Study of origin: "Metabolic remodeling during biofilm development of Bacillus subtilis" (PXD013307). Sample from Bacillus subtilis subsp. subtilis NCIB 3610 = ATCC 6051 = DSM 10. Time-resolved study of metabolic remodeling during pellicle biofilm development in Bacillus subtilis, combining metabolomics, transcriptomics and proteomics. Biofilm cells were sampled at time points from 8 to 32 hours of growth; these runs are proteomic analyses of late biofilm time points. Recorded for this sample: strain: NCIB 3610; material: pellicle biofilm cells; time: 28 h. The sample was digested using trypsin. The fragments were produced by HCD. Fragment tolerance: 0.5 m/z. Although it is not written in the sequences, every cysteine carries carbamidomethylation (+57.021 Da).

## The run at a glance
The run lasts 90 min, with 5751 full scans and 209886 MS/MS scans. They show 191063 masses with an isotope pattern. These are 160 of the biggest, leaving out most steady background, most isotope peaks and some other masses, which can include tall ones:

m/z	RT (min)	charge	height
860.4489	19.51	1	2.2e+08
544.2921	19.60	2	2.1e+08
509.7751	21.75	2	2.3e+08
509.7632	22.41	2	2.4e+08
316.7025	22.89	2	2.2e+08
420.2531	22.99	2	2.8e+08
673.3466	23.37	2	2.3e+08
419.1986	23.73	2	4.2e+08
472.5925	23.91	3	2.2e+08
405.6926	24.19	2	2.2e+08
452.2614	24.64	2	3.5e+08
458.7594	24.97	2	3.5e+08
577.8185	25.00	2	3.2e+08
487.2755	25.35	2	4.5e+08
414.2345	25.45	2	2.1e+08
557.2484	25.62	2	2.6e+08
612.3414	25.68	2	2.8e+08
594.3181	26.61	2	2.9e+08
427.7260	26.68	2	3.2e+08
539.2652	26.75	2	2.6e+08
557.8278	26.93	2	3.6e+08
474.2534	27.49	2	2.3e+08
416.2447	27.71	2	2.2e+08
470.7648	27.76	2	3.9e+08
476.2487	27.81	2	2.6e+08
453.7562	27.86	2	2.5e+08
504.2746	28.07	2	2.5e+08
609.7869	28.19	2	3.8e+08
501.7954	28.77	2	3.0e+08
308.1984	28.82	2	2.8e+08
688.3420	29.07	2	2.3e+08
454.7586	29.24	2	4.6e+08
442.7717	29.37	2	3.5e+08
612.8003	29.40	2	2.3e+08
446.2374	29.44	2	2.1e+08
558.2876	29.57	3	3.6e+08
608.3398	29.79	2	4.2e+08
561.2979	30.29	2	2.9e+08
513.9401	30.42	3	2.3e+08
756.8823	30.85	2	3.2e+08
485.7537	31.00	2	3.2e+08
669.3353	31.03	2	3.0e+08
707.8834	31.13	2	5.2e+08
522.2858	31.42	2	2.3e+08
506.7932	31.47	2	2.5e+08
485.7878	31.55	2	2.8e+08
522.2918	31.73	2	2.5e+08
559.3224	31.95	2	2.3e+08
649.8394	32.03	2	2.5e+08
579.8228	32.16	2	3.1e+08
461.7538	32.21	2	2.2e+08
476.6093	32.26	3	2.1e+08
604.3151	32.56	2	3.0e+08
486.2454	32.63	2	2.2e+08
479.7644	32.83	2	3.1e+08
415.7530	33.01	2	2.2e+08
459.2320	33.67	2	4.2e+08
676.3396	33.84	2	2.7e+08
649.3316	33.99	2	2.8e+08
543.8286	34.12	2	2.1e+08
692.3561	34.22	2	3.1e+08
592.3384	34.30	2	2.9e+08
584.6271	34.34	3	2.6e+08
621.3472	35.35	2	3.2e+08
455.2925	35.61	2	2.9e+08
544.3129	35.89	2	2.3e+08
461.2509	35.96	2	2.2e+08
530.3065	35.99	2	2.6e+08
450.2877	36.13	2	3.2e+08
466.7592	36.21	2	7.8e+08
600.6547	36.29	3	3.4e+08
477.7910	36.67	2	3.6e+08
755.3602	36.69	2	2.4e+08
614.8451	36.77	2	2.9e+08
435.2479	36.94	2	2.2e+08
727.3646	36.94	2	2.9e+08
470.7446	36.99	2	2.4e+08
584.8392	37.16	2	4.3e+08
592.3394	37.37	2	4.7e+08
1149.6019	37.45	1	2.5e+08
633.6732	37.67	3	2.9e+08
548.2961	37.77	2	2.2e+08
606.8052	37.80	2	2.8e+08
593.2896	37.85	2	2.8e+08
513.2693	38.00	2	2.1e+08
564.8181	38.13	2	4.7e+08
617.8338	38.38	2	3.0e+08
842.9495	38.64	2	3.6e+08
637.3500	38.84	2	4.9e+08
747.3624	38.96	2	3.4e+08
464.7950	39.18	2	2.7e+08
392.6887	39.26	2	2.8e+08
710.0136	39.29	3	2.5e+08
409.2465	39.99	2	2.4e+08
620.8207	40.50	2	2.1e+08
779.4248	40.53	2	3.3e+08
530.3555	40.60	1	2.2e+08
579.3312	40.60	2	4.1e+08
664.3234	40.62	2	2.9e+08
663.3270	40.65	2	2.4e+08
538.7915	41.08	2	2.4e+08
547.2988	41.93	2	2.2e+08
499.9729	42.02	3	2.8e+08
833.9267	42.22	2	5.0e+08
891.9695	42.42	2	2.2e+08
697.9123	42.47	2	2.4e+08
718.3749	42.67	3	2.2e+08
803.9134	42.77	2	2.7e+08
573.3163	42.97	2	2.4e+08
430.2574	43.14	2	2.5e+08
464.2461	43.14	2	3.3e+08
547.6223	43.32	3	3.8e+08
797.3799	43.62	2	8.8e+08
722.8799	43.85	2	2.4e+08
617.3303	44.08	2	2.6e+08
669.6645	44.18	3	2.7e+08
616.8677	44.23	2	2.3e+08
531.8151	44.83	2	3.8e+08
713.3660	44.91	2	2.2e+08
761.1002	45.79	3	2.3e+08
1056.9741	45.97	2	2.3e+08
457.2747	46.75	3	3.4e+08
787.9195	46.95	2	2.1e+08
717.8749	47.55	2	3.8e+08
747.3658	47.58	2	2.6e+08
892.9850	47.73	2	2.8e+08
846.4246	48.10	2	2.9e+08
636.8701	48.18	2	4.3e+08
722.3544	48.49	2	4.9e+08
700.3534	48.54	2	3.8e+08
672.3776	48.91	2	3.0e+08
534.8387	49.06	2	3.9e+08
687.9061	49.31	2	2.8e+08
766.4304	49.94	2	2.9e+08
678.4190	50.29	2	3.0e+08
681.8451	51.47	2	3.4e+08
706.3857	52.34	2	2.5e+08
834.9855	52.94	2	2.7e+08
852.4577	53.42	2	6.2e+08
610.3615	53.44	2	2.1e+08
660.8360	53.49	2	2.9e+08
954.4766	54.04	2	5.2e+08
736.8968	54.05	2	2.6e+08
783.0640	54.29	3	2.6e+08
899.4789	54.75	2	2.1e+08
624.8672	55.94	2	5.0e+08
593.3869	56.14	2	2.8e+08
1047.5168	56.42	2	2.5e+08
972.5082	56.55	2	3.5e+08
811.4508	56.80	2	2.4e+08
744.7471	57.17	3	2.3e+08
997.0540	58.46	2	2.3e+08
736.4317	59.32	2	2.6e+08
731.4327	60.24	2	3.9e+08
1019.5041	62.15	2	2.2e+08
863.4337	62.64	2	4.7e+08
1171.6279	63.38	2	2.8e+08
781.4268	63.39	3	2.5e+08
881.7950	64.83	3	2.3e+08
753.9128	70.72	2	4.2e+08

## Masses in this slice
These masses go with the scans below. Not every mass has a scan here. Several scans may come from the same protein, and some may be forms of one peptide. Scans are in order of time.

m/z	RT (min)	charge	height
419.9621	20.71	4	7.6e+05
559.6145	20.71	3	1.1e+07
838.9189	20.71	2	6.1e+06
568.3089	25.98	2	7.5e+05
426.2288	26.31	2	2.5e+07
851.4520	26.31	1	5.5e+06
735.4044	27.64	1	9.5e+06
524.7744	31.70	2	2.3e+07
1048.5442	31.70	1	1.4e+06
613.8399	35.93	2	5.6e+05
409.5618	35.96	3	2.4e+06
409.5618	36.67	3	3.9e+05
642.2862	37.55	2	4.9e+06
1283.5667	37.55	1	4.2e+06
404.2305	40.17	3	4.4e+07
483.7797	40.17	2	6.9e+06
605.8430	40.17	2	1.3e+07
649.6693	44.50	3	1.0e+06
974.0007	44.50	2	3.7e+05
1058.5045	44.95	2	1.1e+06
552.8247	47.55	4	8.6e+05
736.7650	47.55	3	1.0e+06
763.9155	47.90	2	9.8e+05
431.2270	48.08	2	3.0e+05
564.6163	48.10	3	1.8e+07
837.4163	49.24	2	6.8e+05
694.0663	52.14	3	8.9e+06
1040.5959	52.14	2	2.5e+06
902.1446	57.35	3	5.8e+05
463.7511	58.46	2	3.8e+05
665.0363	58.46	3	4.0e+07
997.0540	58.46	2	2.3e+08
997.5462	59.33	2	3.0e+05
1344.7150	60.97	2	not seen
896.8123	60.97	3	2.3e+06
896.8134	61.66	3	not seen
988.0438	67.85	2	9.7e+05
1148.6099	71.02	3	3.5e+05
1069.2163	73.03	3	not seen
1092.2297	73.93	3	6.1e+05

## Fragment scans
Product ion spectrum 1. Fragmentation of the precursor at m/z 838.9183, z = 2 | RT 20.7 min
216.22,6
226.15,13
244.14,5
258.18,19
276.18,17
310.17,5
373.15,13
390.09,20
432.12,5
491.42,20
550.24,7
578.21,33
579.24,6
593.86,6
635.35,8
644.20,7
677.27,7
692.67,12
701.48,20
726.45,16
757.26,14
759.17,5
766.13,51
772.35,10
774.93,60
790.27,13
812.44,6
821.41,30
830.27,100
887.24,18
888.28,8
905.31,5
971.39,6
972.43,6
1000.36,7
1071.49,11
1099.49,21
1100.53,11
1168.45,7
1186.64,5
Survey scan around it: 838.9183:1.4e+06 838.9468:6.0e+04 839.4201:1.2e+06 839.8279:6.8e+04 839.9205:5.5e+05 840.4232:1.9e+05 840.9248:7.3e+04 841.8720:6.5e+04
Identified fragments:
y2 +EK: 276.18
y3 +N: 390.09
y4 +T: 491.42
y5 +S: 578.21
y6 +V: 677.27
y7 +L: 790.27
y8 +D: 905.31
y13^2: 726.45
y14^2 +P: 774.93
b2 +KP: 226.15
b7: 772.35
b8 +D: 887.24
b9 +L: 1000.36
b10 +V: 1099.49
b10^2: 550.24
b11 +S: 1186.64
b11^2: 593.86
b13^2 +TN: 701.48
y2-H2O: 258.18
y3-NH3: 373.15
b11-H2O: 1168.45
a9: 972.43
a10: 1071.49
b14^2 or y14-H2O^2: 766.13
precursor-H2O^2: 830.27
y5 isotope: 579.24
b8 isotope: 888.28
b10 isotope: 1100.53
Best candidate: KPGMSRDDLVSTNEK
Match probability: 99%

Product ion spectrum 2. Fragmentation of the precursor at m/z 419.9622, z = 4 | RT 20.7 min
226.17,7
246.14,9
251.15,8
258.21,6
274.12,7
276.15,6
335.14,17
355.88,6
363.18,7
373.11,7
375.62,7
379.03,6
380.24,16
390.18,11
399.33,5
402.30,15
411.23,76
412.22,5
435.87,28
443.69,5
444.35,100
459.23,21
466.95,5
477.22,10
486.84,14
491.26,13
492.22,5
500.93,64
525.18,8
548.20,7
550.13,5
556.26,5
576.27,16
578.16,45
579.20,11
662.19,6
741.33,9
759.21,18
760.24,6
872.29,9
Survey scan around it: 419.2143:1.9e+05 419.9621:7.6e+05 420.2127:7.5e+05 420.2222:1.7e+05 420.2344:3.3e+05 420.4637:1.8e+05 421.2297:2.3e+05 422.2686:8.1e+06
The same neutral mass as scan 1, in a different charge state and at about the same time. The peaks in common include that scan's b2, y2, y3, y4 and y5.
Identified fragments:
y2 +EK: 276.15
y3 +N: 390.18
y4 +T: 491.26
y4^2: 246.14
y5 +S: 578.16
b2 +KP: 226.17
b5^2 +GMS: 251.15
b8^2 +RDD: 444.35
b9^2 +L: 500.93
y3-NH3: 373.11
y4 isotope: 492.22
y5 isotope: 579.20
Best candidate: KPGMSRDDLVSTNEK
Match probability: 99%

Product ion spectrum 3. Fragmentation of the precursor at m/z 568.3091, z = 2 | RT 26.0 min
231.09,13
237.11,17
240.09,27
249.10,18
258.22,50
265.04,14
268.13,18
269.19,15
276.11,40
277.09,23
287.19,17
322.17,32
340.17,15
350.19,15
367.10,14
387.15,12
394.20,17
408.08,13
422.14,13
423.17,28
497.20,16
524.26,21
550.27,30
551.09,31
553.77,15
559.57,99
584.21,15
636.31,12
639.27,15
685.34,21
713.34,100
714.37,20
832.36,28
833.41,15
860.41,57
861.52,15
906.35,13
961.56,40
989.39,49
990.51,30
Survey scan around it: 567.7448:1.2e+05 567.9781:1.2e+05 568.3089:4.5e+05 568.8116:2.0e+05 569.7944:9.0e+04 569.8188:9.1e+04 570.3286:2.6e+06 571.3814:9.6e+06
Identified fragments:
y2 +EK: 276.11
y3 +F: 423.17
y5 +SE: 639.27
b4: 497.20
b4^2: 249.10
b5 +S: 584.21
b6 +E: 713.34
b7 +F: 860.41
b8 +E: 989.39
b2-NH3: 268.13
b3-NH3: 367.10
a6: 685.34
precursor-H2O^2: 559.57
b6 isotope: 714.37
b7 isotope: 861.52
b8 isotope: 990.51
Best candidate: QRVLSEFEK
Match probability: 99%

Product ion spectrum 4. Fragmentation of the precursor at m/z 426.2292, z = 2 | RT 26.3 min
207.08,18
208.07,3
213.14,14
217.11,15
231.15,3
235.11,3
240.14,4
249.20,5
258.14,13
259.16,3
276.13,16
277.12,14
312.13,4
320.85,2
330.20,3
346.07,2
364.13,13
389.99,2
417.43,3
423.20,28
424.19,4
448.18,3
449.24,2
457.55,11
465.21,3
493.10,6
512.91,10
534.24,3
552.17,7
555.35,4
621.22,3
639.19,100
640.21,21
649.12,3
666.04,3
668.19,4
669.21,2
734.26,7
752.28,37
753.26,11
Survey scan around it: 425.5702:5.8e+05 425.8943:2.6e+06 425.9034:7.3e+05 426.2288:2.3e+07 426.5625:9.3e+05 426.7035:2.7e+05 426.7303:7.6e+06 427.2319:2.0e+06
Relative to scan 3, this peptide measures about 284.16 Da lighter. Recurring here: scan 3's y2, y3 and y5. Moved by the same mass: that scan's b4 to 213.14 (b2 here).
Identified fragments:
y2 +EK: 276.13
y3 +F: 423.20
y4 +E: 552.17
y5 +S: 639.19
y6 +L: 752.28
b2 +VL: 213.14
y2-H2O: 258.14
y4-H2O: 534.24
y5-H2O: 621.22
y6-H2O: 734.26
y3 isotope: 424.19
y5 isotope: 640.21
y6 isotope: 753.26
Best candidate: VLSEFEK
Match probability: 99%

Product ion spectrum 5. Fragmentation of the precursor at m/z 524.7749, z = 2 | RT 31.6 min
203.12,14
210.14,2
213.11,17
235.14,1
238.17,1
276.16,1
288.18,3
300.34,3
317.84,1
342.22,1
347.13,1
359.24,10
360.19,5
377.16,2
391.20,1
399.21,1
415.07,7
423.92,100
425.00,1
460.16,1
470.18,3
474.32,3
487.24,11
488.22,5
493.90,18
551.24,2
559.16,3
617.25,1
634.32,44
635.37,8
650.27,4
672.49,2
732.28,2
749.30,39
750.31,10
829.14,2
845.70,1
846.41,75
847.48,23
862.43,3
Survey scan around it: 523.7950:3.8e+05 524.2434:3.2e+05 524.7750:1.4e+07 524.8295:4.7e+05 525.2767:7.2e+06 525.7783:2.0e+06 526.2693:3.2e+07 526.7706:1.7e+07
Identified fragments:
y2 +IR: 288.18
y3 +A: 359.24
y4 +Q: 487.24
y5 +F: 634.32
y6 +D: 749.30
y7 +P: 846.41
y7^2: 423.92
y8^2 +T: 474.32
b2 +TT: 203.12
b4 +PD: 415.07
y4-NH3: 470.18
y4 isotope: 488.22
y5 isotope: 635.37
y6 isotope: 750.31
y7 isotope: 847.48
Best candidate: TTPDFQAIR
Match probability: 99%

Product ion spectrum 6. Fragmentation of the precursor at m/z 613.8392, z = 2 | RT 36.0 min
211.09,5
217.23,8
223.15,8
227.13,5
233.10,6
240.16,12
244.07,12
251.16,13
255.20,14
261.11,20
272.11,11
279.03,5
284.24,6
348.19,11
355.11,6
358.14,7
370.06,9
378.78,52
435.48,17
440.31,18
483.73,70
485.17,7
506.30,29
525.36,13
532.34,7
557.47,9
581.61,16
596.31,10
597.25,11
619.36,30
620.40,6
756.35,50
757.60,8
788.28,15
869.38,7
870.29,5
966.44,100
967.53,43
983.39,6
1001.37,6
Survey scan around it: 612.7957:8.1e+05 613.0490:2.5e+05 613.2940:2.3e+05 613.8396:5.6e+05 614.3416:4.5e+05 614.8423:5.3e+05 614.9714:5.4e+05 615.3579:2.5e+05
Identified fragments:
y2 +PR: 272.11
y4 +AY: 506.30
y5 +L: 619.36
y6 +H: 756.35
y6^2: 378.78
y7 +I: 869.38
y7^2: 435.48
y8 +P: 966.44
y8^2: 483.73
y9^2 +M[+15.9949]: 557.47
b2 +LM[+15.9949]: 261.11
b3 +P: 358.14
y2-NH3: 255.20
b2-NH3: 244.07
a2: 233.10
y5 isotope: 620.40
y8 isotope: 967.53
Best candidate: LM[+15.9949]PIHLAYPR
Match probability: 99%

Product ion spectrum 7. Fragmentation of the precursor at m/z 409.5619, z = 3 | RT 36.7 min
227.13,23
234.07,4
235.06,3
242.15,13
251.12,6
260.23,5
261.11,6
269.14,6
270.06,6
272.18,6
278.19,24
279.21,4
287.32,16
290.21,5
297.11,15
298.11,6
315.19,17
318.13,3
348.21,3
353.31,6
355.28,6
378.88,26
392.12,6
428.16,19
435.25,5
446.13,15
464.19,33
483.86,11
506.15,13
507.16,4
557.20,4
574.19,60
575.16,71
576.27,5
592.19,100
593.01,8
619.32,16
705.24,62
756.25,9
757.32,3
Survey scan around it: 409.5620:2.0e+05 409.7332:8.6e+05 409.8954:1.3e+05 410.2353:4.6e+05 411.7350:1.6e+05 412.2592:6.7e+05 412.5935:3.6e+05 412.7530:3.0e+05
The same neutral mass as scan 6, at another charge. Recurring here: scan 6's b2, y2, y4, y5, y6, y6^2, y8^2 and y9^2.
Identified fragments:
y2 +PR: 272.18
y4 +AY: 506.15
y5 +L: 619.32
y6 +H: 756.25
y6^2: 378.88
y8^2 +PI: 483.86
y9^2 +M[+15.9949]: 557.20
b2 +LM[+15.9949]: 261.11
y4 isotope: 507.16
y6 isotope: 757.32
Best candidate: LM[+15.9949]PIHLAYPR
Match probability: 90%

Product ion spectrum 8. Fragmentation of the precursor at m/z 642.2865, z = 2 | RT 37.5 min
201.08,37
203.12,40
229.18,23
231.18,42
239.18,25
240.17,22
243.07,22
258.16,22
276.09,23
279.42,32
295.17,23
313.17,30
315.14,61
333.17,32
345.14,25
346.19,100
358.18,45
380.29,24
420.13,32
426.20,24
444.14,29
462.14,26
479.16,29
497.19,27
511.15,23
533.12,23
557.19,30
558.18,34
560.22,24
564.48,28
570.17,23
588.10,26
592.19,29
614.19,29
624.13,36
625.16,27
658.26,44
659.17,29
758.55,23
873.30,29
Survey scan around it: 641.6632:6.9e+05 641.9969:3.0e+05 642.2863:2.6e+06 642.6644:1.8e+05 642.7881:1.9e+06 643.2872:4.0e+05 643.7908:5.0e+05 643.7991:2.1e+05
Identified fragments:
y3 +SGI: 276.09
y4 +G: 333.17
y5 +E: 462.14
y6 +A: 533.12
b2 +TE: 231.18
b3 +D: 346.19
b5 +LE: 588.10
y3-H2O: 258.16
y5-H2O: 444.14
b5-H2O: 570.17
a2: 203.12
a5: 560.22
Best candidate: TEDLEYAEGSGI
Match probability: 99%

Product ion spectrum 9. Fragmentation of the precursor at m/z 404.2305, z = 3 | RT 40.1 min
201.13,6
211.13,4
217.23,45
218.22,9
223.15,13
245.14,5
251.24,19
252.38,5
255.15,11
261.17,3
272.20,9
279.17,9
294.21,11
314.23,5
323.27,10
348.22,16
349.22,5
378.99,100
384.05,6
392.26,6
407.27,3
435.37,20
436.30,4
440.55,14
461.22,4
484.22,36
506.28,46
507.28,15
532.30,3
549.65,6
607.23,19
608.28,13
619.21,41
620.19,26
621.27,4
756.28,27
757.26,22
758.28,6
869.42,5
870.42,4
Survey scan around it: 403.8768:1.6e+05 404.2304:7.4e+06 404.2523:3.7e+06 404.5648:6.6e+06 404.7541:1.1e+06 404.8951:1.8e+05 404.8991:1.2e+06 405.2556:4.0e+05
Against scan 6, this peptide measures about 15.99 Da lighter. The peaks in common include scan 6's y2, y4, y5, y6, y6^2, y7 and y8^2. Shifted by that mass, divided by the ion's charge: scan 6's b2 to 245.14, y9^2 to 549.65.
Identified fragments:
y2 +PR: 272.20
y4 +AY: 506.28
y5 +L: 619.21
y6 +H: 756.28
y6^2: 378.99
y7 +I: 869.42
y8^2 +P: 484.22
y8^3: 323.27
y9^2 +M: 549.65
b2 +LM: 245.14
y2-NH3: 255.15
b8-H2O^2: 461.22
a2: 217.23
a3: 314.23
y3 or y7^2: 435.37
y4 isotope: 507.28
Best candidate: LMPIHLAYPR
Match probability: 99%

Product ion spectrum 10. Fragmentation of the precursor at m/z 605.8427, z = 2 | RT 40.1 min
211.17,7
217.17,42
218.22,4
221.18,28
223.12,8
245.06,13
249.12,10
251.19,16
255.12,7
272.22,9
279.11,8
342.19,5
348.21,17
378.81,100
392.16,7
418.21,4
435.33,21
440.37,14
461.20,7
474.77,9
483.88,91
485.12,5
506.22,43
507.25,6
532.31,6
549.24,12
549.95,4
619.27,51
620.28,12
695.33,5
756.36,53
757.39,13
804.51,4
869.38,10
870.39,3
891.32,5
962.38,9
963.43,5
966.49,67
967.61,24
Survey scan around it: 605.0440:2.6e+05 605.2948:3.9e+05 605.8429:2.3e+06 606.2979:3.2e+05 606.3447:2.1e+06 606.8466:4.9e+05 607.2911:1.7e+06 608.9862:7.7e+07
Same neutral mass as scan 9, in a different charge state and at about the same time. Recurring here: that scan's y2, y4, y5, y6, y6^2, y7, y8^2 and y9^2.
Identified fragments:
y2 +PR: 272.22
y4 +AY: 506.22
y5 +L: 619.27
y6 +H: 756.36
y6^2: 378.81
y7 +I: 869.38
y8 +P: 966.49
y8^2: 483.88
y9^2 +M: 549.24
b2 +LM: 245.06
b3 +P: 342.19
y2-NH3: 255.12
y3-NH3: 418.21
a2: 217.17
y7^2 or y3: 435.33
y4 isotope: 507.25
y5 isotope: 620.28
y6 isotope: 757.39
y7 isotope: 870.39
y8 isotope: 967.61
Best candidate: LMPIHLAYPR
Match probability: 99%

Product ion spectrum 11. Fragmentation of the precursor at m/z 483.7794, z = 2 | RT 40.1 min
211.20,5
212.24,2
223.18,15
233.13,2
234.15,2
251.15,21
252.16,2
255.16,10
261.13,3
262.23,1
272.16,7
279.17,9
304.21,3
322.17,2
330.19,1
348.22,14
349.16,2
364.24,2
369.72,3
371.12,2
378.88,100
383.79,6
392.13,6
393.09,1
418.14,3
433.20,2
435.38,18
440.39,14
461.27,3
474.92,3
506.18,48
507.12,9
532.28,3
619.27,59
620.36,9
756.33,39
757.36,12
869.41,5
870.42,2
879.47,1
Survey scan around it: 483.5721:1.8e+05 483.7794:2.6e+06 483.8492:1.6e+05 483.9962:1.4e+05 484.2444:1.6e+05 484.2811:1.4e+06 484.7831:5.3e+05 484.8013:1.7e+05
Compared with scan 9, this peptide measures about 244.13 Da lighter. The two peak together, so the shorter may have broken off the longer in the ion source. Shared peaks include that scan's y2, y4, y5, y6, y6^2 and y7.
Identified fragments:
y2 +PR: 272.16
y4 +AY: 506.18
y5 +L: 619.27
y6 +H: 756.33
y6^2: 378.88
y7 +I: 869.41
b2 +PI: 211.20
b3 +H: 348.22
b4 +L: 461.27
b5 +A: 532.28
y2-NH3: 255.16
y3-NH3: 418.14
y3 or y7^2: 435.38
precursor-H2O^2: 474.92
y4 isotope: 507.12
y5 isotope: 620.36
y6 isotope: 757.36
y7 isotope: 870.42
Best candidate: PIHLAYPR
Match probability: 99%

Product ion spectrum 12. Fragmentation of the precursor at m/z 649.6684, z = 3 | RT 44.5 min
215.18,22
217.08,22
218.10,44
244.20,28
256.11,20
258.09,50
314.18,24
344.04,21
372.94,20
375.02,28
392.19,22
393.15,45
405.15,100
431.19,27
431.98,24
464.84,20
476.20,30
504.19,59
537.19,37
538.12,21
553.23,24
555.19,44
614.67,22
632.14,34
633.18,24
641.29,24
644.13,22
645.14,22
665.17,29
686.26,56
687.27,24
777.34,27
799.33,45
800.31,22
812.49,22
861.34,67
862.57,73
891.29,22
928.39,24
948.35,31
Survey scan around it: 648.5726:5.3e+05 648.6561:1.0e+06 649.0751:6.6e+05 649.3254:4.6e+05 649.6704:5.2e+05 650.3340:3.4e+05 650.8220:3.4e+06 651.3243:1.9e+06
Identified fragments:
y2 +AK: 218.10
y5 +GFD: 537.19
y6 +Q: 665.17
y8 +PV: 861.34
y8^2: 431.19
y9 +S: 948.35
b2 +GK[+70.0419]: 256.11
b5 +ALD: 555.19
b6 +M: 686.26
b6^2: 344.04
b7 +L: 799.33
b8 +E: 928.39
b8^2: 464.84
b6 isotope: 687.27
b7 isotope: 800.31
Best candidate: GK[+70.0419]ALDMLEASPVQGFDAK
Match probability: 80%

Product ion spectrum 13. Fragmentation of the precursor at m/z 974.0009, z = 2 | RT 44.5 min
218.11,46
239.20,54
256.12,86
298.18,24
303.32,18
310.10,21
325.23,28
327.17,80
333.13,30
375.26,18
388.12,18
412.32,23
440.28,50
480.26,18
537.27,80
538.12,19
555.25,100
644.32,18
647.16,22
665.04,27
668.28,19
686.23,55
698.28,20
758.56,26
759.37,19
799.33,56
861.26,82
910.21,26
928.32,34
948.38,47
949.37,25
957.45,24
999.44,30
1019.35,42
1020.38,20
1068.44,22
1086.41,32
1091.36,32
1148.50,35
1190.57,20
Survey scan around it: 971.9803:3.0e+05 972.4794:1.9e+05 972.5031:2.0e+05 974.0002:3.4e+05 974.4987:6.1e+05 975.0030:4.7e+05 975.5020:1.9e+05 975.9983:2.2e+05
Identified fragments:
y2 +AK: 218.11
y3 +D: 333.13
y4 +F: 480.26
y8: 861.26
y9 +S: 948.38
y10 +A: 1019.35
y11 +E: 1148.50
b2 +GK[+70.0419]: 256.12
b3 +A: 327.17
b4 +L: 440.28
b5 +D: 555.25
b6 +M: 686.23
b7 +L: 799.33
b8 +E: 928.32
b9 +A: 999.44
b10 +S: 1086.41
y6-H2O: 647.16
b3-NH3: 310.10
b6-H2O: 668.28
b10-H2O: 1068.44
a4: 412.32
y5 or b5-H2O: 537.27
y9 isotope: 949.37
y10 isotope: 1020.38
Best candidate: GK[+70.0419]ALDMLEASPVQGFDAK
Match probability: 80%

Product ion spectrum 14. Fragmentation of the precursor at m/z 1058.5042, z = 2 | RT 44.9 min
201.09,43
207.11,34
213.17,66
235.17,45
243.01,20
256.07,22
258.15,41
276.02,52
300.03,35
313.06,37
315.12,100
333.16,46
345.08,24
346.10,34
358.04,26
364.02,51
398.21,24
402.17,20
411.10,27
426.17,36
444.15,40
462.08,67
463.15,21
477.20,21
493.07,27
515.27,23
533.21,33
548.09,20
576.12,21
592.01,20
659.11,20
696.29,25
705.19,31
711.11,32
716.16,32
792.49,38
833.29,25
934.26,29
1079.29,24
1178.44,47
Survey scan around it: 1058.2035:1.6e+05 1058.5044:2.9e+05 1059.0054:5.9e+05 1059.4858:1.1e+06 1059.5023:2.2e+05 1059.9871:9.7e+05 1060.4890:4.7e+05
Compared with scan 8, this peptide measures about 832.44 Da heavier. Shared peaks include scan 8's y3, y4, y5 and y6. Moved by the same mass: that scan's b3 to 1178.44 (b10 here).
Identified fragments:
y3 +SGI: 276.02
y4 +G: 333.16
y5 +E: 462.08
y6 +A: 533.21
y7 +Y: 696.29
b2 +VL: 213.17
b3 +S: 300.03
b5 +EF: 576.12
b6 +E: 705.19
b7 +K: 833.29
b8 +T: 934.26
b10 +ED: 1178.44
b13^2 +LEY: 792.49
b4-H2O: 411.10
a5: 548.09
y5 isotope: 463.15
Best candidate: VLSEFEKTEDLEYAEGSGI
Match probability: 99%

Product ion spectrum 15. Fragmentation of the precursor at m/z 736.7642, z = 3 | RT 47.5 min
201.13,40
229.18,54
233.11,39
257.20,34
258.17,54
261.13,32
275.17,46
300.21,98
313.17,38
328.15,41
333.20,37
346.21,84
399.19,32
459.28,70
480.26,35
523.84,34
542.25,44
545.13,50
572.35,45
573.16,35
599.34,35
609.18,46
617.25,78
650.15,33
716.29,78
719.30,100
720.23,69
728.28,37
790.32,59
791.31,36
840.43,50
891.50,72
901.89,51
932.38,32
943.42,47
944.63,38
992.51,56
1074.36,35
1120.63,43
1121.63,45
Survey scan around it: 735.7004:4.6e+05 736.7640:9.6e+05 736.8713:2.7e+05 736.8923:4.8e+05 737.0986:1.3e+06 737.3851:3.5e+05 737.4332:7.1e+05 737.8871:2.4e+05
Identified fragments:
y2 +QK: 275.17
y3 +A: 346.21
y4 +I: 459.28
y5 +L: 572.35
y6 +F: 719.30
y7 +A: 790.32
y8 +T: 891.50
y9 +T: 992.51
y11 +GA: 1120.63
b2 +KK: 257.20
b5 +VSV: 542.25
b9: 840.43
b11^2 +FT: 545.13
b13^2 +GA: 609.18
b19^2: 932.38
a2: 229.18
y7 isotope: 791.31
Best candidate: KKVSVIGAGFTGATTAFLIAQK
Match probability: 99%

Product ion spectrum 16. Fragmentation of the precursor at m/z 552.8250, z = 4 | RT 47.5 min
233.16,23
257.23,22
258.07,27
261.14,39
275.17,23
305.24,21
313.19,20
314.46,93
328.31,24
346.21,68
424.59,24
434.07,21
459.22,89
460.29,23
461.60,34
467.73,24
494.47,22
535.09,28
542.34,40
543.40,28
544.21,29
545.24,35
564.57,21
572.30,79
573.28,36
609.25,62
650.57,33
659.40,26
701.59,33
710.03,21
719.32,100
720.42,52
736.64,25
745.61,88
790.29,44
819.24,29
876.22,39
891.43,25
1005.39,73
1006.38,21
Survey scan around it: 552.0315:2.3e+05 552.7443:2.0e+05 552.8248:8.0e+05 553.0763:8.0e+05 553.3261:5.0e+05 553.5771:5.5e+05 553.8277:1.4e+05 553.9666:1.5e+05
The same neutral mass as scan 15, in a different charge state and at about the same time. Recurring here: scan 15's b13^2, y2, y3, y4, y5, y6, y7 and y8.
Identified fragments:
y2 +QK: 275.17
y3 +A: 346.21
y4 +I: 459.22
y5 +L: 572.30
y6 +F: 719.32
y7 +A: 790.29
y8 +T: 891.43
b2 +KK: 257.23
b5 +VSV: 542.34
b10^2: 494.47
b11^2 +T: 545.24
b13^2 +GA: 609.25
b14^2 +T: 659.40
b15^2 +T: 710.03
b16^2 +A: 745.61
b17^2 +F: 819.24
y2-NH3: 258.07
b6^2 or a3: 328.31
y4 isotope: 460.29
y6 isotope: 720.42
Best candidate: KKVSVIGAGFTGATTAFLIAQK
Match probability: 99%

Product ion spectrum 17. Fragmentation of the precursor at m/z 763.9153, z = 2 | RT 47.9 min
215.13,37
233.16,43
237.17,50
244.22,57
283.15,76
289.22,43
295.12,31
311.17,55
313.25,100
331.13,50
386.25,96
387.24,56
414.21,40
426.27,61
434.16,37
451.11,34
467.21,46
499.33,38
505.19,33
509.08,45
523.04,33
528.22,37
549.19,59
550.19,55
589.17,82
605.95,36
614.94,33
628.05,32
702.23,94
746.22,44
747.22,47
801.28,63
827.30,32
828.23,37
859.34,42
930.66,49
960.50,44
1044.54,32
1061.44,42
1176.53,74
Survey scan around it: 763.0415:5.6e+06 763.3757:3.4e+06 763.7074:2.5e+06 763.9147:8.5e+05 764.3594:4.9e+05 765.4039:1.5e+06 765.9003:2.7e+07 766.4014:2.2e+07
Identified fragments:
y2 +AF: 237.17
b4: 414.21
b9: 859.34
b10 +T: 960.50
Best candidate: KVSVIGAGFTGATTAF
Match probability: 35%

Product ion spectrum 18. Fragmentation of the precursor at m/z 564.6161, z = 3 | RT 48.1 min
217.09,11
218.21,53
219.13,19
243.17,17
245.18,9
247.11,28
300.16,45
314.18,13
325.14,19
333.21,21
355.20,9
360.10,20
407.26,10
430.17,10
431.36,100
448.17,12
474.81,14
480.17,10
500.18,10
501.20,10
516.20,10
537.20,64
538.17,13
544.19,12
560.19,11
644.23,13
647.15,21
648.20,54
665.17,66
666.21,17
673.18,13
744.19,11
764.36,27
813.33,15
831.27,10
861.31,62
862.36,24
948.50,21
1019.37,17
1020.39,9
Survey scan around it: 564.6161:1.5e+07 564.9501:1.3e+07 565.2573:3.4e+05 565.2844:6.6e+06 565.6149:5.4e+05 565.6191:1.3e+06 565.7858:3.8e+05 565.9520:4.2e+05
Identified fragments:
y2 +AK: 218.21
y3 +D: 333.21
y4 +F: 480.17
y5 +G: 537.20
y6 +Q: 665.17
y7 +V: 764.36
y8 +P: 861.31
y8^2: 431.36
y9 +S: 948.50
y9^2: 474.81
y10 +A: 1019.37
b3 +ALD: 300.16
b5 +ML: 544.19
b6 +E: 673.18
b7 +A: 744.19
b8 +S: 831.27
y6-NH3: 648.20
b8-H2O: 813.33
b8-H2O^2: 407.26
y5 isotope: 538.17
y6 isotope: 666.21
y8 isotope: 862.36
y10 isotope: 1020.39
Best candidate: ALDMLEASPVQGFDAK
Match probability: 99%

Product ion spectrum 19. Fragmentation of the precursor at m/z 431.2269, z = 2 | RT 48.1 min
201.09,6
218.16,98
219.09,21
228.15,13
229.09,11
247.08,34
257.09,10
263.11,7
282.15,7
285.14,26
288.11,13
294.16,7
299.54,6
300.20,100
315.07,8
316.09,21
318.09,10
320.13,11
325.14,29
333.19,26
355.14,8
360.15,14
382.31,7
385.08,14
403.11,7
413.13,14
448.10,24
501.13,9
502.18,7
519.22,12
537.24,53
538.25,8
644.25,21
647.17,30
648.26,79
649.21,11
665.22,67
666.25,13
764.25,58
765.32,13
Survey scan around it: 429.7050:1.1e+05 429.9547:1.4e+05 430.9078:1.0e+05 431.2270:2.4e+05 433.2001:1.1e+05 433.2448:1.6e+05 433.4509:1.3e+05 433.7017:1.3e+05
Against scan 18, this peptide measures about 830.39 Da lighter. The two peak together, so the shorter may have broken off the longer in the ion source. Recurring here: that scan's y2, y3, y5, y6 and y7.
Identified fragments:
y2 +AK: 218.16
y3 +D: 333.19
y5 +GF: 537.24
y6 +Q: 665.22
y7 +V: 764.25
b3 +PVQ: 325.14
b4 +G: 382.31
b6 +FD: 644.25
y2-NH3: 201.09
y3-H2O: 315.07
y3-NH3: 316.09
y5-H2O: 519.22
y5 isotope: 538.25
y6 isotope: 666.25
y7 isotope: 765.32
Best candidate: PVQGFDAK
Match probability: 99%

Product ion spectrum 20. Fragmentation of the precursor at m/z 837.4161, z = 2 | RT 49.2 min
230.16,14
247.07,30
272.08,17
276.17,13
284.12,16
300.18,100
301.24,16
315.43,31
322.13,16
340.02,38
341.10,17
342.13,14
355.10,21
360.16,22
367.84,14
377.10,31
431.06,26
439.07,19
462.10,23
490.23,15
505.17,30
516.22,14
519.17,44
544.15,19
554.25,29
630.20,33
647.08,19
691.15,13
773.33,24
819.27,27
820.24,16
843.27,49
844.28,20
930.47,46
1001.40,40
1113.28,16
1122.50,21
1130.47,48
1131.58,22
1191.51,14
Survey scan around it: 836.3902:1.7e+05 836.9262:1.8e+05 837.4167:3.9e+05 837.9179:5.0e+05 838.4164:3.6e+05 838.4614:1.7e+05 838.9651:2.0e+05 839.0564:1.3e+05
Relative to scan 18, the neutral mass is about 18.01 Da lighter. The peaks in common include scan 18's b3 and b5. Shifted by that mass: scan 18's y4 to 462.10, y5 to 519.17, y6 to 647.08, y8 to 843.27, y9 to 930.47.
Identified fragments:
y4: 462.10
y5 +G: 519.17
y6 +Q: 647.08
y8 +PV: 843.27
y9 +S: 930.47
y10 +A: 1001.40
y11 +E: 1130.47
b3 +ALD: 300.18
b4 +M: 431.06
b5 +L: 544.15
y6-NH3: 630.20
a3: 272.08
a5: 516.22
y8 isotope: 844.28
y11 isotope: 1131.58
Best candidate: ALDMLEASPVQGFD[-18.0106]AK
Match probability: 80%

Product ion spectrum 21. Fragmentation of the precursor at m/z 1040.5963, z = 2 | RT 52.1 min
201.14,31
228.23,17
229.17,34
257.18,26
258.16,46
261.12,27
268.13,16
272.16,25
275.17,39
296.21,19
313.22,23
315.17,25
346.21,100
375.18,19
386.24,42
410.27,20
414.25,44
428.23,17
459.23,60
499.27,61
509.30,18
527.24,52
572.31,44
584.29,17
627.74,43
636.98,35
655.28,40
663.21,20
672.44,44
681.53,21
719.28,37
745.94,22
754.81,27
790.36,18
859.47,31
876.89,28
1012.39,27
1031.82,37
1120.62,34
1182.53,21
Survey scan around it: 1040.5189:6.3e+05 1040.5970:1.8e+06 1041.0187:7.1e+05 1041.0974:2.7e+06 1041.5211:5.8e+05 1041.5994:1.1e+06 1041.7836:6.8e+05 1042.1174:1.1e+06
Against scan 15, this peptide measures about 128.09 Da lighter. The peaks in common include that scan's y2, y3, y4, y5, y6, y7 and y11. Shifted by that mass: that scan's b5 to 414.25 (b4 here).
Identified fragments:
y2 +QK: 275.17
y3 +A: 346.21
y4 +I: 459.23
y5 +L: 572.31
y6 +F: 719.28
y7 +A: 790.36
y11: 1120.62
b2 +KV: 228.23
b3 +S: 315.17
b4 +V: 414.25
b5 +I: 527.24
b6 +G: 584.29
b7 +A: 655.28
b9 +GF: 859.47
b15^2: 681.53
b16^2 +F: 754.81
y2-H2O: 257.18
b5-H2O: 509.30
a4: 386.24
a5: 499.27
precursor-H2O^2: 1031.82
Best candidate: KVSVIGAGFTGATTAFLIAQK
Match probability: 99%

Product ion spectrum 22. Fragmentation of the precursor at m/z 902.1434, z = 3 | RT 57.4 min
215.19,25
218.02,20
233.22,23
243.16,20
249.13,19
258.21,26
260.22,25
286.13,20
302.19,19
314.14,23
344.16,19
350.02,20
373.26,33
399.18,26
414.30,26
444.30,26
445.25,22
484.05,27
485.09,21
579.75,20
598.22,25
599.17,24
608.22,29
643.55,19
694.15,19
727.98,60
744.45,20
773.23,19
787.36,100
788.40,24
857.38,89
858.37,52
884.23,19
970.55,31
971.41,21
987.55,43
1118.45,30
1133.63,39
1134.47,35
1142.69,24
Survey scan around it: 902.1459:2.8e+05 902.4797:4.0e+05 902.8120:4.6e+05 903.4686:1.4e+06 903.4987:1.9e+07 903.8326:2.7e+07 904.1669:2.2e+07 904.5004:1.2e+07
Identified fragments:
y2 +LK: 260.22
y3 +I: 373.26
y4 +A: 444.30
y8: 857.38
y9 +L: 970.55
y10 +Y: 1133.63
b3 +TTM[+15.9949]: 350.02
y2-NH3: 243.16
b13-H2O^2: 727.98
y8 isotope: 858.37
y9 isotope: 971.41
y10 isotope: 1134.47
Best candidate: TTM[+15.9949]ILVTHDIDESVYLGNELAILK
Match probability: 90%

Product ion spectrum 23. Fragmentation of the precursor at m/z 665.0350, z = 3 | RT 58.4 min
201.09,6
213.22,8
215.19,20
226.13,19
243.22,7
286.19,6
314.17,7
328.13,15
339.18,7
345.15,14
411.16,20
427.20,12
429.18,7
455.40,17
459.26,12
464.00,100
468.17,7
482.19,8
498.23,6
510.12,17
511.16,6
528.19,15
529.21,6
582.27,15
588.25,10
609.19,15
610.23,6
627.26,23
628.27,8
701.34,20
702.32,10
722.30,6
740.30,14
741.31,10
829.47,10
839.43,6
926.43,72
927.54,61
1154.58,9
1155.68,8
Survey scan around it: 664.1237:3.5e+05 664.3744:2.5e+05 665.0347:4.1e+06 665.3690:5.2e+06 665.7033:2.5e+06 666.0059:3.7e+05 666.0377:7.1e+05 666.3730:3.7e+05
Identified fragments:
y3 +PTK: 345.15
y4 +N: 459.26
y5 +E: 588.25
y6 +L: 701.34
y7 +Q: 829.47
y8 +P: 926.43
y8^2: 464.00
y10 +DI: 1154.58
b2 +EL: 243.22
b3 +A: 314.17
b4 +D: 429.18
b5 +V: 528.19
b7 +VL: 740.30
b8 +V: 839.43
y3-NH3: 328.13
b4-H2O: 411.16
b5-H2O: 510.12
b6-H2O: 609.19
b7-H2O: 722.30
a3: 286.19
b4^2 or a2: 215.19
b6 or y11^2: 627.26
b5-H2O isotope: 511.16
b5 isotope: 529.21
b6-H2O isotope: 610.23
y6 isotope: 702.32
y10 isotope: 1155.68
Best candidate: ELADVVLVDIPQLENPTK
Match probability: 99%

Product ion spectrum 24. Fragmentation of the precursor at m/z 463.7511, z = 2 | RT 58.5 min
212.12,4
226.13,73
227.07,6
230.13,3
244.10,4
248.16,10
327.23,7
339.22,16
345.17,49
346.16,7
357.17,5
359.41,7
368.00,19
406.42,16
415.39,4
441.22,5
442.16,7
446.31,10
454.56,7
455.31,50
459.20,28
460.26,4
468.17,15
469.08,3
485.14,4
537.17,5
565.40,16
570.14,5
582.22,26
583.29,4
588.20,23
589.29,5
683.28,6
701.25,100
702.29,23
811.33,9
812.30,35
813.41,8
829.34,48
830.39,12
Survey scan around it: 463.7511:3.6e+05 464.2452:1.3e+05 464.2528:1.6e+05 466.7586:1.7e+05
Compared with scan 23, this peptide measures about 1066.60 Da lighter. The two peak together, so the shorter may have broken off the longer in the ion source. The peaks in common include that scan's y3, y4, y5, y6 and y7.
Identified fragments:
y2 +TK: 248.16
y3 +P: 345.17
y4 +N: 459.20
y5 +E: 588.20
y6 +L: 701.25
y7 +Q: 829.34
y7^2: 415.39
b2 +PQ: 226.13
b3 +L: 339.22
b4 +E: 468.17
b5 +N: 582.22
y3-H2O: 327.23
y4-H2O: 441.22
y4-NH3: 442.16
y5-H2O: 570.14
y6-H2O: 683.28
y7-H2O: 811.33
y4 isotope: 460.26
b4 isotope: 469.08
b5 isotope: 583.29
y5 isotope: 589.29
y6 isotope: 702.29
y7 isotope: 830.39
Best candidate: PQLENPTK
Match probability: 99%

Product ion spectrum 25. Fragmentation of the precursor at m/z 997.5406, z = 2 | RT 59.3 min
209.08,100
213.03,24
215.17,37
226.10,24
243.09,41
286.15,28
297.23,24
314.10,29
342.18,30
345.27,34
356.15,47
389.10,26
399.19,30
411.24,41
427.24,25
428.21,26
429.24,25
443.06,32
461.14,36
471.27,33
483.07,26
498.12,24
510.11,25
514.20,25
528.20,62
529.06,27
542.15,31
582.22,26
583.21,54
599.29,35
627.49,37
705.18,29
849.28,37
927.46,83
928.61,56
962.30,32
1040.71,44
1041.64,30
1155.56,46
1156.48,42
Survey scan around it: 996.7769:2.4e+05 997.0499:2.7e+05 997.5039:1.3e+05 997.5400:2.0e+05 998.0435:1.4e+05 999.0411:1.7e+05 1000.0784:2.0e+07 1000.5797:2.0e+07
Against scan 23, this peptide measures about 0.98 Da heavier. The peaks in common include scan 23's b2, b3, b5 and y3.
Identified fragments:
y3 +PTK: 345.27
y8: 927.46
y9 +I: 1040.71
y10 +D: 1155.56
b2 +EL: 243.09
b3 +A: 314.10
b5 +DV: 528.20
b6 +V: 627.49
b2-NH3: 226.10
b4-H2O: 411.24
b5-H2O: 510.11
a2: 215.17
a3: 286.15
b5 isotope: 529.06
y8 isotope: 928.61
y9 isotope: 1041.64
y10 isotope: 1156.48
Best candidate: ELADVVLVDIPQLEN[+0.9840]PTK
Match probability: 75%
Alternatives: ELADVVLVDIPQ[+0.9840]LENPTK, 20%
Positional isomers that this scan does not fully resolve.

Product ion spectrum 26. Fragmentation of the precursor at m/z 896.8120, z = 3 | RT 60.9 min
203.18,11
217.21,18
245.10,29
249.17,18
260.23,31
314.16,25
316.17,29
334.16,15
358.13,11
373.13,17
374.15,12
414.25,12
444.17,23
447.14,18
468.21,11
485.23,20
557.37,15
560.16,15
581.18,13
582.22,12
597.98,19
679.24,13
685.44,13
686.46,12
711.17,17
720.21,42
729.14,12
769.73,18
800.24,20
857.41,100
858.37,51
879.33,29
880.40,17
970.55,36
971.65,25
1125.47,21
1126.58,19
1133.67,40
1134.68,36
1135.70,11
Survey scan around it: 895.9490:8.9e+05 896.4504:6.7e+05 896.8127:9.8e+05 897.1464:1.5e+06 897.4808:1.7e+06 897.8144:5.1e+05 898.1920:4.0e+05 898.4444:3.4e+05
Compared with scan 22, the neutral mass is about 15.99 Da lighter. The peaks in common include that scan's y2, y3, y4, y8, y9 and y10. Moved by the same mass: that scan's b3 to 334.16.
Identified fragments:
y2 +LK: 260.23
y3 +I: 373.13
y4 +A: 444.17
y5 +L: 557.37
y7 +NE: 800.24
y8 +G: 857.41
y9 +L: 970.55
y10 +Y: 1133.67
b2 +TT: 203.18
b3 +M: 334.16
b4 +I: 447.14
b5 +L: 560.16
b10: 1125.47
b12^2 +DE: 685.44
b13^2 +S: 729.14
b3-H2O: 316.17
b8-H2O: 879.33
y8 isotope: 858.37
b8-H2O isotope: 880.40
y9 isotope: 971.65
y10 isotope: 1134.68
Best candidate: TTMILVTHDIDESVYLGNELAILK
Match probability: 99%

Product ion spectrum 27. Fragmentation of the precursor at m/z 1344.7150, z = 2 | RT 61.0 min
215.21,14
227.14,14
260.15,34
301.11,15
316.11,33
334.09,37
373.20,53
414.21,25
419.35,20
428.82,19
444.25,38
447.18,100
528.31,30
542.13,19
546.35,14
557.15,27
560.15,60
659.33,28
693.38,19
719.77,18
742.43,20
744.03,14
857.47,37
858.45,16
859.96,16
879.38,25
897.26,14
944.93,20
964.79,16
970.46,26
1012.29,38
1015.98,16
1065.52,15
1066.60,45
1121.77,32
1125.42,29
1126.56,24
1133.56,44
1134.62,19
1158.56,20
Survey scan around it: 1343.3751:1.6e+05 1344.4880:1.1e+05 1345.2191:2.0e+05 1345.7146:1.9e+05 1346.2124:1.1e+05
The same neutral mass as scan 26, at another charge and at about the same time. The peaks in common include that scan's b5, b10, y2, y3, y4, y8, y9 and y10.
Identified fragments:
y2 +LK: 260.15
y3 +I: 373.20
y4 +A: 444.25
y8: 857.47
y9 +L: 970.46
y10 +Y: 1133.56
y18^2: 1015.98
y19^2 +V: 1065.52
y20^2 +L: 1121.77
b3 +TTM: 334.09
b4 +I: 447.18
b5 +L: 560.15
b6 +V: 659.33
b9 +THD: 1012.29
b10 +I: 1125.42
b15^2: 859.96
b17^2 +LG: 944.93
b19^2 +NE: 1066.60
b21^2 +LA: 1158.56
b3-H2O: 316.11
b5-H2O: 542.13
b7-H2O: 742.43
b8-H2O: 879.38
y8 isotope: 858.45
b10 isotope: 1126.56
y10 isotope: 1134.62
Best candidate: TTMILVTHDIDESVYLGNELAILK
Match probability: 99%

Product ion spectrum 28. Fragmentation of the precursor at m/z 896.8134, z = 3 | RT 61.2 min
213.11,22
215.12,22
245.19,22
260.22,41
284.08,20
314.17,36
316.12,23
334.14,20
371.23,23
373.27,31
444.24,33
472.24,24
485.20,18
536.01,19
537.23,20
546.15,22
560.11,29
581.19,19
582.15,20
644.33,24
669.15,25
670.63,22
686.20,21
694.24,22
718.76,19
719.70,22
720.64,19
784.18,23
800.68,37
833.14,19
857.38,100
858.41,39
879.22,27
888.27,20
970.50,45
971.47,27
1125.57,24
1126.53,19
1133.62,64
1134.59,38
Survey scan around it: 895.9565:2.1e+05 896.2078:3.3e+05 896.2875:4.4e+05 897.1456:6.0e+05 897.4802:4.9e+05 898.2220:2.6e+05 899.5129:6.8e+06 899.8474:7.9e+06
Same neutral mass as scan 27, in a different charge state and at about the same time. Recurring here: that scan's b5, b10, y2, y3, y4, y8, y9 and y10.
Identified fragments:
y2 +LK: 260.22
y3 +I: 373.27
y4 +A: 444.24
y6 +EL: 686.20
y7 +N: 800.68
y8 +G: 857.38
y9 +L: 970.50
y10 +Y: 1133.62
b3 +TTM: 334.14
b5 +IL: 560.11
b10: 1125.57
b3-H2O: 316.12
y8 isotope: 858.41
y9 isotope: 971.47
b10 isotope: 1126.53
y10 isotope: 1134.59
Best candidate: TTMILVTHDIDESVYLGNELAILK
Match probability: 90%

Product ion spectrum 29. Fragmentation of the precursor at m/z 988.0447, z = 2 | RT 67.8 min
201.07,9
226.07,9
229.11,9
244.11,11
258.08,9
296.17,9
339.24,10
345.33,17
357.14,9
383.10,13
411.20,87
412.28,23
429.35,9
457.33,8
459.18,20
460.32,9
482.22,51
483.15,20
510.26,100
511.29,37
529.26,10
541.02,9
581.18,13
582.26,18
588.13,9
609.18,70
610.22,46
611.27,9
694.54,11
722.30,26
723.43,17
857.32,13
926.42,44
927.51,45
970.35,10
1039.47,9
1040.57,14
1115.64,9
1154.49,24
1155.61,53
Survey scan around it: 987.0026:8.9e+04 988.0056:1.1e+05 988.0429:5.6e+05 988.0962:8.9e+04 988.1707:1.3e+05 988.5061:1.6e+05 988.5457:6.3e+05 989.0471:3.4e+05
Compared with scan 23, the neutral mass is about 18.01 Da lighter. The peaks in common include scan 23's b4, y3, y4, y5 and y8.
Identified fragments:
y3 +PTK: 345.33
y4 +N: 459.18
y5 +E: 588.13
y8 +PQL: 926.42
y9 +I: 1039.47
b4: 429.35
b3-H2O: 296.17
b4-H2O: 411.20
b5-H2O: 510.26
b6-H2O: 609.18
b7-H2O: 722.30
b4-H2O isotope: 412.28
b5-H2O isotope: 511.29
Best candidate: ELADVVLVD[-18.0106]IPQLENPTK
Match probability: 85%

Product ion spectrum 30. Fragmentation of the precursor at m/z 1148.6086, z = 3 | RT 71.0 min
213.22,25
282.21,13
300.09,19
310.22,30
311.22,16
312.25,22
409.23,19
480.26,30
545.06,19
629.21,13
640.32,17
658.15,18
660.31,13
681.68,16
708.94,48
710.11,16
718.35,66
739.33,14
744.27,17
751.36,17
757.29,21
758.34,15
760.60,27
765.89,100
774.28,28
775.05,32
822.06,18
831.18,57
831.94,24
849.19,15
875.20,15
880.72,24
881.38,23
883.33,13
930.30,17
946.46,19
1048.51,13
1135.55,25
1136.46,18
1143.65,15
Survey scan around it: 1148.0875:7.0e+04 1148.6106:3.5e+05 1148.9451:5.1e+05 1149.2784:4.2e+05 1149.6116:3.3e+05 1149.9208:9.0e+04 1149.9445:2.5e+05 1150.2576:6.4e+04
Identified fragments:
y2 +YK: 310.22
y3 +V: 409.23
y4 +A: 480.26
y6 +TY: 744.27
y7 +M: 875.20
y8 +A: 946.46
y11^2 +PVD: 629.21
b5: 545.06
b6 +I: 658.15
b7 +V: 757.29
b9 +KY: 1048.51
b10 +S: 1135.55
b13^2 +PDS: 718.35
b14^2 +I: 774.28
b15^2 +I: 831.18
b16^2 +V: 880.72
b17^2 +V: 930.30
b6-H2O: 640.32
b7-H2O: 739.33
b15-H2O^2: 822.06
b10 isotope: 1136.46
Best candidate: SVTQEIVKYSPDSIIVVLTNPVDAMTYAVYK
Match probability: 99%

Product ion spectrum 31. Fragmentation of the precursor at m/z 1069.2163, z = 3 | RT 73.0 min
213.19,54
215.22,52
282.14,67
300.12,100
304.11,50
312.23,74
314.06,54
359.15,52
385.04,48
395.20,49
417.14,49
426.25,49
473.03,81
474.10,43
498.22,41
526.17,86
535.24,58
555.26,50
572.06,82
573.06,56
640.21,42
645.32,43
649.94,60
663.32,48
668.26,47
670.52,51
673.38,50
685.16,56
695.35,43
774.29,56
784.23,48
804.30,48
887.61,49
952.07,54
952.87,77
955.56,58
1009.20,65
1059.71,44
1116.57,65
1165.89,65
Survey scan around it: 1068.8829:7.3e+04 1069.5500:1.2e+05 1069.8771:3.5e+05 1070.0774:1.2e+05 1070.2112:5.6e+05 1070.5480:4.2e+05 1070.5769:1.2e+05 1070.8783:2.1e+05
Identified fragments:
y5: 535.24
y8 +YKE: 955.56
y17^2: 952.07
y18^2 +N: 1009.20
y18^3: 673.38
y19^2 +T: 1059.71
y21^2 +VL: 1165.89
b6: 663.32
Best candidate: YSPDSIIVVLTNPVDAMTYAVYKESGFPK picked at isotope +1
Match probability: 80%
Alternatives: YSPDSIIVVLTN[+0.9840]PVDAMTYAVYKESGFPK, 5%
A deamidated peptide is hard to tell from a heavier isotope of the unmodified one.

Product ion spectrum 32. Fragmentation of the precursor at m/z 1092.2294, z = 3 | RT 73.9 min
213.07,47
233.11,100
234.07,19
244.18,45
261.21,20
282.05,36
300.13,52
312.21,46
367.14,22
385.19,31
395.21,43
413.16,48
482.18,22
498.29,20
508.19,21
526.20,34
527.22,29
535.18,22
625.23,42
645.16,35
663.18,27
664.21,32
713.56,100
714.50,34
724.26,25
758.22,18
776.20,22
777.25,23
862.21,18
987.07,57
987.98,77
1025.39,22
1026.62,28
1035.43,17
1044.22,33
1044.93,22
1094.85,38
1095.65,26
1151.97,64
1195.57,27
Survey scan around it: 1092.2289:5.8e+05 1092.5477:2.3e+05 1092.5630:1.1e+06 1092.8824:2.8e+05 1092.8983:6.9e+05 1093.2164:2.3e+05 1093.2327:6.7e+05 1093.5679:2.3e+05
Identified fragments:
y2 +PK: 244.18
y5 +SGF: 535.18
y6 +E: 664.21
y7 +K[+70.0419]: 862.21
y8 +Y: 1025.39
y10 +AV: 1195.57
y17^2: 987.07
y18^2 +N: 1044.22
y19^2 +T: 1094.85
b6: 663.18
b7 +I: 776.20
b2-H2O: 233.11
b6-H2O: 645.16
b7-H2O: 758.22
y18-NH3^2 or y18-H2O^2: 1035.43
Best candidate: YSPDSIIVVLTNPVDAMTYAVYK[+70.0419]ESGFPK
Match probability: 35%

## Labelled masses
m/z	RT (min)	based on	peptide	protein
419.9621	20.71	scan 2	KPGMSRDDLVSTNEK	mdh
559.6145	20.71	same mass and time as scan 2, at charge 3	KPGMSRDDLVSTNEK	mdh
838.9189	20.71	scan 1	KPGMSRDDLVSTNEK	mdh
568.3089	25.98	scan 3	QRVLSEFEK	ssuB
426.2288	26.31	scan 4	VLSEFEK	ssuB
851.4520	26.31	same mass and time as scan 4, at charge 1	VLSEFEK	ssuB
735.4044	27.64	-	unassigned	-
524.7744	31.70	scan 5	TTPDFQAIR	ssuB
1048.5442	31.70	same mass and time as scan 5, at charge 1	TTPDFQAIR	ssuB
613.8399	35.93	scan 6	LM[+15.9949]PIHLAYPR	ssuB
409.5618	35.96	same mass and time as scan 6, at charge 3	LM[+15.9949]PIHLAYPR	ssuB
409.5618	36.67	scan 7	LM[+15.9949]PIHLAYPR	ssuB
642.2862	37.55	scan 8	TEDLEYAEGSGI	ssuB
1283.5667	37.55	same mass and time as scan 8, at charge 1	TEDLEYAEGSGI	ssuB
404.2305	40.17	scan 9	LMPIHLAYPR	ssuB
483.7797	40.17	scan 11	PIHLAYPR	ssuB
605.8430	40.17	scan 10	LMPIHLAYPR	ssuB
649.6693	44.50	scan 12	GK[+70.0419]ALDMLEASPVQGFDAK (uncertain)	mdh, if the peptide is right
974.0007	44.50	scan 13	GK[+70.0419]ALDMLEASPVQGFDAK (uncertain)	mdh, if the peptide is right
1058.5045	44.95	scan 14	VLSEFEKTEDLEYAEGSGI	ssuB
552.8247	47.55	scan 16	KKVSVIGAGFTGATTAFLIAQK	mdh
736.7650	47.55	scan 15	KKVSVIGAGFTGATTAFLIAQK	mdh
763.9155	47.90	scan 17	KVSVIGAGFTGATTAF (only a guess)	mdh, if the peptide is right
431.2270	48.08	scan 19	PVQGFDAK	mdh
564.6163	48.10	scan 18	ALDMLEASPVQGFDAK	mdh
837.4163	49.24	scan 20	ALDMLEASPVQGFD[-18.0106]AK (uncertain)	mdh, if the peptide is right
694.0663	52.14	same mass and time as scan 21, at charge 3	KVSVIGAGFTGATTAFLIAQK	mdh
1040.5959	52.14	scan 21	KVSVIGAGFTGATTAFLIAQK	mdh
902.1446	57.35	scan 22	TTM[+15.9949]ILVTHDIDESVYLGNELAILK	ssuB
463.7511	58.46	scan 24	PQLENPTK	mdh
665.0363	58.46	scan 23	ELADVVLVDIPQLENPTK	mdh
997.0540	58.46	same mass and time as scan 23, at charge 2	ELADVVLVDIPQLENPTK	mdh
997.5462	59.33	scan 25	ELADVVLVDIPQLEN[+0.9840]PTK (site uncertain)	mdh
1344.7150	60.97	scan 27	TTMILVTHDIDESVYLGNELAILK	ssuB
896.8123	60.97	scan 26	TTMILVTHDIDESVYLGNELAILK	ssuB
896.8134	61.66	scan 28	TTMILVTHDIDESVYLGNELAILK	ssuB
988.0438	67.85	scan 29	ELADVVLVD[-18.0106]IPQLENPTK	mdh
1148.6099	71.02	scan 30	SVTQEIVKYSPDSIIVVLTNPVDAMTYAVYK	mdh
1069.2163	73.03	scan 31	YSPDSIIVVLTNPVDAMTYAVYKESGFPK picked at isotope +1 (uncertain)	mdh
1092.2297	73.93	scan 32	YSPDSIIVVLTNPVDAMTYAVYK[+70.0419]ESGFPK (only a guess)	mdh, if the peptide is right

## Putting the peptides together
- Scans 1, 2, 15, 16, 18, 19, 21, 23, 24, 25, 29, 30 and 31: 9 peptides of Malate dehydrogenase (mdh, P49814). These scans cover residues 6-45, 48-63, 88-102 and 106-142 of its 312 residues. Scans 12, 13, 17, 20 and 32 may belong here too.
- Scans 3, 4, 5, 6, 7, 8, 9, 10, 11, 14, 22, 26, 27 and 28: 8 peptides of Aliphatic sulfonates import ATP-binding protein SsuB (ssuB, P97027). These scans cover residues 182-205, 214-223 and 226-255 of its 255 residues.